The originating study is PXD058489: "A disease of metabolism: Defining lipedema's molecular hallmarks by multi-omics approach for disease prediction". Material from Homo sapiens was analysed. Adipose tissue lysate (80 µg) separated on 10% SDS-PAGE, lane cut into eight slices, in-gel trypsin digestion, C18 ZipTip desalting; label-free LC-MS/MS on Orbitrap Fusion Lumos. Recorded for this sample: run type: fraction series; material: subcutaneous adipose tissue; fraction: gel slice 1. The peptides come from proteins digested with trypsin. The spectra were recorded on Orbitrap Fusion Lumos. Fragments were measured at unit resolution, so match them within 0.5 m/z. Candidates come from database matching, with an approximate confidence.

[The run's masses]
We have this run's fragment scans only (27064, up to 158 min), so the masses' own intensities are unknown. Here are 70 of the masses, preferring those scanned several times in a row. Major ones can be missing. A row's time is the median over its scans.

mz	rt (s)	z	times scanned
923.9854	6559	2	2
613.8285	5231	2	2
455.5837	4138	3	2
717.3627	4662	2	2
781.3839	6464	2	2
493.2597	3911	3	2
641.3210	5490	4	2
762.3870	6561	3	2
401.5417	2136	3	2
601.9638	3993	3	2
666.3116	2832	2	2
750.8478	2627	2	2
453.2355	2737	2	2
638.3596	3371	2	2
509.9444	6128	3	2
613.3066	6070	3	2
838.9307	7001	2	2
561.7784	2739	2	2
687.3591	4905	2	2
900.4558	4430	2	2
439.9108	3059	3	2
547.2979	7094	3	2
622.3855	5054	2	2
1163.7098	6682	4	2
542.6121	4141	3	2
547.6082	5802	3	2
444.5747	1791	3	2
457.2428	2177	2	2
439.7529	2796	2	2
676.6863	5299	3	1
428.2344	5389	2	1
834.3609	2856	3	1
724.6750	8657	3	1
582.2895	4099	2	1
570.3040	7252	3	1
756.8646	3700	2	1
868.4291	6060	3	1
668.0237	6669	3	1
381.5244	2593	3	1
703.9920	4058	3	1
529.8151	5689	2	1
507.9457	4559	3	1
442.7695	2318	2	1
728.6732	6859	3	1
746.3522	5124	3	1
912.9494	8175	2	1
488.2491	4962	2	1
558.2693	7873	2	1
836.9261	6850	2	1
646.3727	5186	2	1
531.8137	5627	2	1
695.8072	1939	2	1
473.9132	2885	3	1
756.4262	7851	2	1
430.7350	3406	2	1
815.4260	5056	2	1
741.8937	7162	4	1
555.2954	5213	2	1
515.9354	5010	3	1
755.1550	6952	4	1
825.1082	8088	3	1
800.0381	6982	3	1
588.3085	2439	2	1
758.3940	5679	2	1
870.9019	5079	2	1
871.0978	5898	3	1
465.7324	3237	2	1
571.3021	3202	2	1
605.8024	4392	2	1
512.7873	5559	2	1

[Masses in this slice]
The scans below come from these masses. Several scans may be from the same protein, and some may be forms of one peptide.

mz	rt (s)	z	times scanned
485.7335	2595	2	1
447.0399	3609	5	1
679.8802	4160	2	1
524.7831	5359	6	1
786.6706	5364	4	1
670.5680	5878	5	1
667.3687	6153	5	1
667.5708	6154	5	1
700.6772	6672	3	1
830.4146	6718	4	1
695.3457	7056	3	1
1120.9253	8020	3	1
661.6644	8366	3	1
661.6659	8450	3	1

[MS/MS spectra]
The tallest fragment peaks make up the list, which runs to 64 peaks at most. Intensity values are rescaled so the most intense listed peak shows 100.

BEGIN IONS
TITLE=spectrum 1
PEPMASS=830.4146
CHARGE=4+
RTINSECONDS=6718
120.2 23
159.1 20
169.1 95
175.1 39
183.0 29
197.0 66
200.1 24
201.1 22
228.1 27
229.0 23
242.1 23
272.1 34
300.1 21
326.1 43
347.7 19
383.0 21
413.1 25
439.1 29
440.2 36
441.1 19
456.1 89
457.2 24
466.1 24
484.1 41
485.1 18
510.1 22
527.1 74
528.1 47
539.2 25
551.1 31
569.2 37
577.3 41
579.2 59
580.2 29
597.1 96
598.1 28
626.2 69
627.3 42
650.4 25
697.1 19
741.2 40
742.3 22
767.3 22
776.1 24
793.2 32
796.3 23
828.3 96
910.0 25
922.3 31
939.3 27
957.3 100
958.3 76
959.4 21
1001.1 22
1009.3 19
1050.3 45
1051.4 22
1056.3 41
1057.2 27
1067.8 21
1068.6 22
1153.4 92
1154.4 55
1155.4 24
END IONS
Rank 1: SGTHTLPVESGDM(ox)KGSFALSFPVESDVAPIAR (secure, 99%)
Protein: Pregnancy zone protein (PZP, P20742)
Ion assignments:
175.1 → y1
456.1 → y4
527.1 → y5
626.2 → y6
741.2 → y7
828.3 → y8
957.3 → y9
1056.3 → y10
1153.4 → y11
383.0 → b4
484.1 → b5
597.1 → b6
347.7 → b7^2
793.2 → b8
922.3 → b9
1009.3 → b10
910.0 → b18^2
439.1 → y4-NH3
510.1 → y5-NH3
466.1 → b5-H2O
457.2 → y4 isotope
485.1 → b5 isotope
598.1 → b6 isotope
742.3 → y7 isotope
958.3 → y9 isotope
1057.2 → y10 isotope
1154.4 → y11 isotope

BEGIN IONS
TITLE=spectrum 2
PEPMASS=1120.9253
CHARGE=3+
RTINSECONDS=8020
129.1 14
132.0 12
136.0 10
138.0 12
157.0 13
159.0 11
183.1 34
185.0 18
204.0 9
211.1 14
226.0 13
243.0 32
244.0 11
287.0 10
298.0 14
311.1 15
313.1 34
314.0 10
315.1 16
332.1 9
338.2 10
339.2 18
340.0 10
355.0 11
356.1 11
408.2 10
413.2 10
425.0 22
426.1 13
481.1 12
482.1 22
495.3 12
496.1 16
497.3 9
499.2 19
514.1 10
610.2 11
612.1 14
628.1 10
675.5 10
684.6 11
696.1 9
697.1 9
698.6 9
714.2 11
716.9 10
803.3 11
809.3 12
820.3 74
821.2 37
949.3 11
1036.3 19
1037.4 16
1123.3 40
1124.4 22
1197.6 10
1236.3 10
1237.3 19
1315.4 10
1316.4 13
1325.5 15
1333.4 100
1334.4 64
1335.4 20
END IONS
Rank 1: IAQWQSLKLEAGINQLSFPLSSEPIQGSYR (secure, 99%)
Protein: Pregnancy zone protein (PZP, P20742)
Ion assignments:
338.2 → y2
425.0 → y3
482.1 → y4
610.2 → y5
820.3 → y7
949.3 → y8
1036.3 → y9
1123.3 → y10
1236.3 → y11
1333.4 → y12
185.0 → b2
313.1 → b3
499.2 → b4
714.2 → b6
1197.6 → b10
1325.5 → b12
803.3 → y7-NH3
481.1 → b4-H2O
696.1 → b6-H2O
809.3 → b7-H2O
136.0 → immonium Y
159.0 → immonium W
821.2 → y7 isotope
1124.4 → y10 isotope
1334.4 → y12 isotope

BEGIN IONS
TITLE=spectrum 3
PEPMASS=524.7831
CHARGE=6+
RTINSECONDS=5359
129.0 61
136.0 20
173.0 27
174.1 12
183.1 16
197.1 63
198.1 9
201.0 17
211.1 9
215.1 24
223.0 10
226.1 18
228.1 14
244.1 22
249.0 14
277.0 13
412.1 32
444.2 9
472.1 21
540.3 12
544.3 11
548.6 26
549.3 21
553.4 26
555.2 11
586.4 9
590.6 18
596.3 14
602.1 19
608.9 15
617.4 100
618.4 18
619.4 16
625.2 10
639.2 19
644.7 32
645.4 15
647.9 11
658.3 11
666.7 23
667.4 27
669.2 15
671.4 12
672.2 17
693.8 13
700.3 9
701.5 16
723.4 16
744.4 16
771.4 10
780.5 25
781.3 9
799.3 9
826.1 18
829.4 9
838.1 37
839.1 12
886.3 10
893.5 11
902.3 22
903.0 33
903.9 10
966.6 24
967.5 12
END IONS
Rank 1: EILNSLDKEAVKEDNLVHWERPQRPK (secure, 99%)
Protein: Pregnancy zone protein (PZP, P20742)
Ion assignments:
244.1 → y2
625.2 → y5
617.4 → y9^2
838.1 → y13^2
966.6 → y15^2
644.7 → y15^3
129.0 → y1-H2O
215.1 → a2
893.5 → y7-NH3 or y14-H2O^2

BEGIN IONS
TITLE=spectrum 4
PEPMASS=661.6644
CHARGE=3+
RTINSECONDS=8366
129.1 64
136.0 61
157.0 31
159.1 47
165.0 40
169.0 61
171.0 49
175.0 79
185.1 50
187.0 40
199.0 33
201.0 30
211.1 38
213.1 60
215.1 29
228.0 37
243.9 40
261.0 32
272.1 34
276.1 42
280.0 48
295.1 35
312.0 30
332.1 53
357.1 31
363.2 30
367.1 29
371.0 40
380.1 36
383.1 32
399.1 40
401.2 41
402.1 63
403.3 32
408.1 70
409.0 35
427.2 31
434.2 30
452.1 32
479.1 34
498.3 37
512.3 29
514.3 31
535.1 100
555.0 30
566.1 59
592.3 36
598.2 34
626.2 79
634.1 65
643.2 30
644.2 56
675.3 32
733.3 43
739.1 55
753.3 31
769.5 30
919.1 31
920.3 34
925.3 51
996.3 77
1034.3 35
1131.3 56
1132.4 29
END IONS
Rank 1: M(ox)FIFAILPDGEVVGDSEK (secure, 99%)
Protein: Pregnancy zone protein (PZP, P20742)
Ion assignments:
276.1 → y2
363.2 → y3
535.1 → y5
634.1 → y6
733.3 → y7
367.1 → y7^2
1034.3 → y10
1131.3 → y11
566.1 → y11^2
295.1 → b2
408.1 → b3
555.0 → b4
739.1 → b6
675.3 → b12^2
753.3 → b14^2
380.1 → a3
626.2 → b5 or b11^2
1132.4 → y11 isotope

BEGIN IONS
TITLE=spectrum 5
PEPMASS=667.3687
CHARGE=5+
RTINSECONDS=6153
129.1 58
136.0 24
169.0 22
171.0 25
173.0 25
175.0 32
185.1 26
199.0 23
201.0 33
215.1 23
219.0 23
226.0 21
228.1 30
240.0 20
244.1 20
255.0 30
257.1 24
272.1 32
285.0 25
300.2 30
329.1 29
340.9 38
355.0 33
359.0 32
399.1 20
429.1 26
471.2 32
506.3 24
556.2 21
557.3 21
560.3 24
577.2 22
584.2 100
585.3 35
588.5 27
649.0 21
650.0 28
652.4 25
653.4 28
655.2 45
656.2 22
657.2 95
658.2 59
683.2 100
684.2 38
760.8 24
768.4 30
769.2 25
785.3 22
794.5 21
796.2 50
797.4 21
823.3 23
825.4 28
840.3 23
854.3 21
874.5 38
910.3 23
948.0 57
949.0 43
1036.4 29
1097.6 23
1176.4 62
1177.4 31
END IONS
Rank 1: RNTVLVLNTQSLVFVQTDKPMYKPGQTVR (secure, 99%)
Protein: Pregnancy zone protein (PZP, P20742)
Ion assignments:
175.0 → y1
560.3 → y5
657.2 → y6
329.1 → y6^2
785.3 → y7
1176.4 → y10
760.8 → y13^2
825.4 → y14^2
874.5 → y15^2
948.0 → y16^2
1097.6 → y19^2
471.2 → b4
584.2 → b5
683.2 → b6
796.2 → b7
910.3 → b8
506.3 → b9^2
257.1 → y2-NH3
129.1 → a1
136.0 → immonium Y
585.3 → b5 isotope
684.2 → b6 isotope
797.4 → b7 isotope
1177.4 → y10 isotope

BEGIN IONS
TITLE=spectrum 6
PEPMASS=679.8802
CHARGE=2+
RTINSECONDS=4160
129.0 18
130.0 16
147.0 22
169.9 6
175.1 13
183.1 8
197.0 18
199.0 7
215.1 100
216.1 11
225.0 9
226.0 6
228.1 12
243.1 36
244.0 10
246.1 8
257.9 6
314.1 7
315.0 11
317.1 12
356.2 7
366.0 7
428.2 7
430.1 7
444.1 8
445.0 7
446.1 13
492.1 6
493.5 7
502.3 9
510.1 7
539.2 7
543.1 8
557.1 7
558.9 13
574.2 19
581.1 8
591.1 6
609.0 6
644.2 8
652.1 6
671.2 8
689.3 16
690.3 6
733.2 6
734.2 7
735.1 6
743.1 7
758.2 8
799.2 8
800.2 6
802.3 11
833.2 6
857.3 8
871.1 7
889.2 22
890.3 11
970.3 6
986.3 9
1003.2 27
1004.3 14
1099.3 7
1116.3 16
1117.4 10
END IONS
Rank 1: EILNSLDKEAVK (secure, 99%)
Protein: Pregnancy zone protein (PZP, P20742)
Ion assignments:
147.0 → y1
246.1 → y2
317.1 → y3
446.1 → y4
574.2 → y5
689.3 → y6
802.3 → y7
889.2 → y8
1003.2 → y9
502.3 → y9^2
1116.3 → y10
558.9 → y10^2
243.1 → b2
356.2 → b3
129.0 → y1-H2O
228.1 → y2-H2O
428.2 → y4-H2O
986.3 → y9-NH3
225.0 → b2-H2O
539.2 → b5-H2O
652.1 → b6-H2O
215.1 → a2
690.3 → y6 isotope
890.3 → y8 isotope
1004.3 → y9 isotope
1117.4 → y10 isotope

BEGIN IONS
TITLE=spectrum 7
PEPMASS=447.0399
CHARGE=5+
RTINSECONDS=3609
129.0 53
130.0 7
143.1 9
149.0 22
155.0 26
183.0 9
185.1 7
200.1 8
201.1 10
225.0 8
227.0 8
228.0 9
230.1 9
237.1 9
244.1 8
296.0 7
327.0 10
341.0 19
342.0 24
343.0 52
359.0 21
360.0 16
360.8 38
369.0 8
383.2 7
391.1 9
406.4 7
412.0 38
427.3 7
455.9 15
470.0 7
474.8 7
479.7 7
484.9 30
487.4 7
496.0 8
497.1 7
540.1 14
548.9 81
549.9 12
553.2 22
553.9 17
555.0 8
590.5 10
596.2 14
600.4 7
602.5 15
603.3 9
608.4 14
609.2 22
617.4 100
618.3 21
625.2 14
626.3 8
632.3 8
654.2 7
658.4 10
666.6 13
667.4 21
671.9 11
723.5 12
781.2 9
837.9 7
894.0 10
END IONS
Against scan 3, the neutral mass is about 912.49 Da lighter. Recurring here: that scan's y2, y9^2 and y13^2.
Rank 1: EAVKEDNLVHWERPQRPK (secure, 99%)
Protein: Pregnancy zone protein (PZP, P20742)
Ion assignments:
244.1 → y2
455.9 → y7^2
548.9 → y8^2
617.4 → y9^2
412.0 → y9^3
723.5 → y11^2
837.9 → y13^2
201.1 → b2
129.0 → y1-H2O
383.2 → y3-NH3
183.0 → b2-H2O
654.2 → b6-H2O
608.4 → y5-NH3 or y9-H2O^2

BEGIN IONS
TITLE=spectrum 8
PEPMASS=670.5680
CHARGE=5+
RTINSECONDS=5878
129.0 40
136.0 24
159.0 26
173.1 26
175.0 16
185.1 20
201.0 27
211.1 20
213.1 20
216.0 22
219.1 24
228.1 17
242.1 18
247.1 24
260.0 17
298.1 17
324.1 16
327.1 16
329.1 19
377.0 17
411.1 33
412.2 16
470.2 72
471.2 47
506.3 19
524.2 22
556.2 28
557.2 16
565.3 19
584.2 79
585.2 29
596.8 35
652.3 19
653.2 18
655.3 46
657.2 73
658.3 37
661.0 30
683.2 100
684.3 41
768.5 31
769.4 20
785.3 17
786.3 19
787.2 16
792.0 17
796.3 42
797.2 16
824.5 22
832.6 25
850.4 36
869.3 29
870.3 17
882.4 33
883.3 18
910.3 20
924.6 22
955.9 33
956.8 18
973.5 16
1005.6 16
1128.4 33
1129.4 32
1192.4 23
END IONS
Relative to scan 5, the neutral mass is about 16.00 Da heavier. Shared peaks include scan 5's b5, b6, b7, b9^2, y1, y6, y6^2 and y7. Moved by the same mass, divided by the ion's charge: that scan's y10 to 1192.4, y15^2 to 882.4, y16^2 to 955.9.
Rank 1: RNTVLVLNTQSLVFVQTDKPM(ox)YKPGQTVR (secure, 99%)
Protein: Pregnancy zone protein (PZP, P20742)
Ion assignments:
175.0 → y1
657.2 → y6
329.1 → y6^2
785.3 → y7
1192.4 → y10
596.8 → y10^2
661.0 → y11^2
882.4 → y15^2
955.9 → y16^2
1005.6 → y17^2
584.2 → b5
683.2 → b6
796.3 → b7
506.3 → b9^2
129.0 → a1
556.2 → a5
655.3 → a6
585.2 → b5 isotope
658.3 → y6 isotope
684.3 → b6 isotope
797.2 → b7 isotope

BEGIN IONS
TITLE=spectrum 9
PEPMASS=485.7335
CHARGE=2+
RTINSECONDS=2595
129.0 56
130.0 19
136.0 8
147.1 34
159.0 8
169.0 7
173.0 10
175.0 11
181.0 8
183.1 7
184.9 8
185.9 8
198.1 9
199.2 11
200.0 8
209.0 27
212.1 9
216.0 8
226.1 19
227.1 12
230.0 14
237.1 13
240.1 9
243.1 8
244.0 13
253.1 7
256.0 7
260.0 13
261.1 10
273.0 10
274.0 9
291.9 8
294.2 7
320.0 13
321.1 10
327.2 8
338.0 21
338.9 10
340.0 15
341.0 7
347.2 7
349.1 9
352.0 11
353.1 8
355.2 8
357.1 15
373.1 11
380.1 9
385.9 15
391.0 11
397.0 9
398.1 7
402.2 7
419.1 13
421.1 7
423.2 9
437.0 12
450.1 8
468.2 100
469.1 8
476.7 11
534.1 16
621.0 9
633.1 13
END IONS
Rank 1: QGSEPNPNK (probable, 90%)
Protein: Protein FRG2-like-1 (FRG2B, Q96QU4) (or a close relative)
Ion assignments:
147.1 → y1
185.9 → b2
273.0 → b3
402.2 → b4
129.0 → y1-H2O
169.0 → b2-NH3
256.0 → b3-NH3
476.7 → prec-H2O^2

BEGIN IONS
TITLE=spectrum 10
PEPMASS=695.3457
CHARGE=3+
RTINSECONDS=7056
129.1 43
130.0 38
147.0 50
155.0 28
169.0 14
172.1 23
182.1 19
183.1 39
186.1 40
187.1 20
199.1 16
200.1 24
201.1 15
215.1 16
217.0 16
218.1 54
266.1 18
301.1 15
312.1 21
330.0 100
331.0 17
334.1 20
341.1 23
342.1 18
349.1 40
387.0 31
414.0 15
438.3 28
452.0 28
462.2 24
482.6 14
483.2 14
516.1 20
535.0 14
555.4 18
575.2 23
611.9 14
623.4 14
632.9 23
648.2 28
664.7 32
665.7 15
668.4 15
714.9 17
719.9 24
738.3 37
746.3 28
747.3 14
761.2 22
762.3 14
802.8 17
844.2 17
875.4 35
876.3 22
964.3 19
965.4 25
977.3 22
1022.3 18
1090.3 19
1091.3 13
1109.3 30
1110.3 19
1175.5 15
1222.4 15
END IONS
Rank 1: QAM(ox)GELSELSFHYLIMAK (secure, 99%)
Protein: Pregnancy zone protein (PZP, P20742)
Ion assignments:
147.0 → y1
218.1 → y2
349.1 → y3
462.2 → y4
575.2 → y5
738.3 → y6
875.4 → y7
438.3 → y7^2
555.4 → y9^2
611.9 → y10^2
719.9 → y12^2
129.1 → y1-H2O
182.1 → b2-H2O
330.0 → b3-NH3
387.0 → b4-NH3
516.1 → b5-NH3
844.2 → b8-H2O
664.7 → b12-H2O^2
746.3 → b13-H2O^2
802.8 → b14-H2O^2
172.1 → a2
200.1 → b2 or y2-H2O
876.3 → y7 isotope

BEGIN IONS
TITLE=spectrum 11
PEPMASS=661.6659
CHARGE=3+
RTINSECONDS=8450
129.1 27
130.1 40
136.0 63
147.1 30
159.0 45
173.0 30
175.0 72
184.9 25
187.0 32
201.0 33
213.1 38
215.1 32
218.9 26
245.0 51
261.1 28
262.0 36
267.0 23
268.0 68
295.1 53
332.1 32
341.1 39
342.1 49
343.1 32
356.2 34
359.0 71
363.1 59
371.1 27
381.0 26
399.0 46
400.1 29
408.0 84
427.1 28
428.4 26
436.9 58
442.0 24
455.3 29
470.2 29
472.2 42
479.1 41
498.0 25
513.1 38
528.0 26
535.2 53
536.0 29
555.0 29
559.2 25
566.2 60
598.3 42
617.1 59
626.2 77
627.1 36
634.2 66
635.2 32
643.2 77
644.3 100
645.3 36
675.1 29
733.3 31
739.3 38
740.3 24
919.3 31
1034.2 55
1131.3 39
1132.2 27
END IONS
The same precursor as scan 4. Recurring here: that scan's b12^2, y3, y5, y6, y7, y10, y11 and y11^2.
Rank 1: M(ox)FIFAILPDGEVVGDSEK (secure, 99%)
Protein: Pregnancy zone protein (PZP, P20742)
Ion assignments:
147.1 → y1
363.1 → y3
535.2 → y5
634.2 → y6
733.3 → y7
919.3 → y9
1034.2 → y10
1131.3 → y11
566.2 → y11^2
295.1 → b2
408.0 → b3
555.0 → b4
626.2 → b5
739.3 → b6
675.1 → b12^2
129.1 → y1-H2O
267.0 → a2
627.1 → b5 isotope
635.2 → y6 isotope
1132.2 → y11 isotope

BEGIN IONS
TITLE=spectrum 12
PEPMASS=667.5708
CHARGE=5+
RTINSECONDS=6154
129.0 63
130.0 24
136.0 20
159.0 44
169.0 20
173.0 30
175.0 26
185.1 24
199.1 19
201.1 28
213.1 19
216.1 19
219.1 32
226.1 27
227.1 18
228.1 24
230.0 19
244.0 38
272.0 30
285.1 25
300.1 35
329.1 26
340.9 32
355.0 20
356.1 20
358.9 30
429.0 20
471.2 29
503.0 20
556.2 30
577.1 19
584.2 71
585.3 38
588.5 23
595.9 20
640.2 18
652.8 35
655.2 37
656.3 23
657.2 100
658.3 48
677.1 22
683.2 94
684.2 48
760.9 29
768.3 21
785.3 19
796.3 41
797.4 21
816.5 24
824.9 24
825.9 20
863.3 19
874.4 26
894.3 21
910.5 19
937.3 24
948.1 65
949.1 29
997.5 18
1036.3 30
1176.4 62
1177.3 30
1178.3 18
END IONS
Rank 1: RNTVLVLNTQSLVFVQTDKPMYKPGQTVR isolated at M+1 (secure, 99%)
Protein: Pregnancy zone protein (PZP, P20742)
Ion assignments:
175.0 → y1
657.2 → y6
329.1 → y6^2
785.3 → y7
1176.4 → y10
652.8 → y11^2
760.9 → y13^2
824.9 → y14^2
874.4 → y15^2
948.1 → y16^2
997.5 → y17^2
471.2 → b4
584.2 → b5
683.2 → b6
796.3 → b7
910.5 → b8
640.2 → y6-NH3
355.0 → b3-NH3
129.0 → a1
556.2 → a5
768.3 → a7 or y7-NH3
658.3 → y6 isotope
684.2 → b6 isotope
797.4 → b7 isotope
1177.3 → y10 isotope

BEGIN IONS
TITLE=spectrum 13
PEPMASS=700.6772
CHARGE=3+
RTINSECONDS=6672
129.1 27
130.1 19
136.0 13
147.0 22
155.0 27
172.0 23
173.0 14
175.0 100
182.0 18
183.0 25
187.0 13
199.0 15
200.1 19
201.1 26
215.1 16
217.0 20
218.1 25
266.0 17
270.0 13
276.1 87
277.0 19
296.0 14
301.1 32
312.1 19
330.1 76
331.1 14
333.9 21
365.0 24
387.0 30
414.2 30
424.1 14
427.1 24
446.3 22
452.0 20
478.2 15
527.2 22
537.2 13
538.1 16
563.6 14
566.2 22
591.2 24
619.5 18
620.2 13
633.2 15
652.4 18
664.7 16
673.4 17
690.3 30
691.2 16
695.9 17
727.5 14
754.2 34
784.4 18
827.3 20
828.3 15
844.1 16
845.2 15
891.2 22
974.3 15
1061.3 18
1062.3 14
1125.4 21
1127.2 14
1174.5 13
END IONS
Against scan 10, the neutral mass is about 15.99 Da heavier. The peaks in common include that scan's y1 and y2. Moved by the same mass: scan 10's y3 to 365.0, y4 to 478.2, y5 to 591.2, y6 to 754.2, y7 to 891.2.
Rank 1: QAM(ox)GELSELSFHYLIM(ox)AK (secure, 99%)
Protein: Pregnancy zone protein (PZP, P20742)
Ion assignments:
147.0 → y1
218.1 → y2
365.0 → y3
478.2 → y4
591.2 → y5
296.0 → y5^2
754.2 → y6
891.2 → y7
446.3 → y7^2
1125.4 → y9
563.6 → y9^2
620.2 → y10^2
784.4 → y13^2
201.1 → y2-NH3
182.0 → b2-H2O
330.1 → b3-NH3
387.0 → b4-NH3
664.7 → b12-H2O^2
172.0 → a2
183.0 → b2-NH3 or y3^2
200.1 → b2 or y2-H2O
136.0 → immonium Y

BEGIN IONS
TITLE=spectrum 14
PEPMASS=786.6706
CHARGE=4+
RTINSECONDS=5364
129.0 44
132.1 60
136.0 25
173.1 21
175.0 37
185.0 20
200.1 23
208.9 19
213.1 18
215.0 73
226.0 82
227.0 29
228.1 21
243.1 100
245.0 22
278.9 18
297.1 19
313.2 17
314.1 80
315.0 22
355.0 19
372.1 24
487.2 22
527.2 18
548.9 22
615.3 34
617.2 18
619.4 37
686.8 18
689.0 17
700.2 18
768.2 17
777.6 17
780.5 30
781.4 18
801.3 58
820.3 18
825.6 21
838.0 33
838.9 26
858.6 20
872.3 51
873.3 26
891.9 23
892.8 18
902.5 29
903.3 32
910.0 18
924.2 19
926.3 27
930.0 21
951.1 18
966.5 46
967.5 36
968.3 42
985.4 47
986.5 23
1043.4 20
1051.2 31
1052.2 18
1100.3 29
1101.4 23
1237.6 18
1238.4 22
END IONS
Rank 1: EILNSLDKEAVKEDNLVHWERPQRPK (secure, 99%)
Protein: Pregnancy zone protein (PZP, P20742)
Ion assignments:
313.2 → y5^2
780.5 → y12^2
838.0 → y13^2
902.5 → y14^2
966.5 → y15^2
1237.6 → y20^2
825.6 → y20^3
243.1 → b2
215.0 → a2

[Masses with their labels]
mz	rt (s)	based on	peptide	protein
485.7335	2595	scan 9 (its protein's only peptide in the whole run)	QGSEPNPNK	FRG2B (or a close relative) (rests on one peptide)
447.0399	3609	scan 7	EAVKEDNLVHWERPQRPK	PZP
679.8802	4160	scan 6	EILNSLDKEAVK	PZP
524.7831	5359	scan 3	EILNSLDKEAVKEDNLVHWERPQRPK	PZP
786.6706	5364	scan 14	EILNSLDKEAVKEDNLVHWERPQRPK	PZP
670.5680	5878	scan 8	RNTVLVLNTQSLVFVQTDKPM(ox)YKPGQTVR	PZP
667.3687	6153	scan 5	RNTVLVLNTQSLVFVQTDKPMYKPGQTVR	PZP
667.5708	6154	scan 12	RNTVLVLNTQSLVFVQTDKPMYKPGQTVR isolated at M+1	PZP
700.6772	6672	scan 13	QAM(ox)GELSELSFHYLIM(ox)AK	PZP
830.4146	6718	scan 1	SGTHTLPVESGDM(ox)KGSFALSFPVESDVAPIAR	PZP
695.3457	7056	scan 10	QAM(ox)GELSELSFHYLIMAK	PZP
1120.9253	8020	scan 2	IAQWQSLKLEAGINQLSFPLSSEPIQGSYR	PZP
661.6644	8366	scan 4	M(ox)FIFAILPDGEVVGDSEK	PZP
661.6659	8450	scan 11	M(ox)FIFAILPDGEVVGDSEK	PZP

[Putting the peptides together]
- Scans 1, 2, 3, 4, 5, 6, 7, 8, 10, 11, 12, 13 and 14: 8 peptides of Pregnancy zone protein (PZP, P20742). These scans cover residues 116-144, 174-203, 481-498, 504-553 and 1171-1196 of its 1482 residues.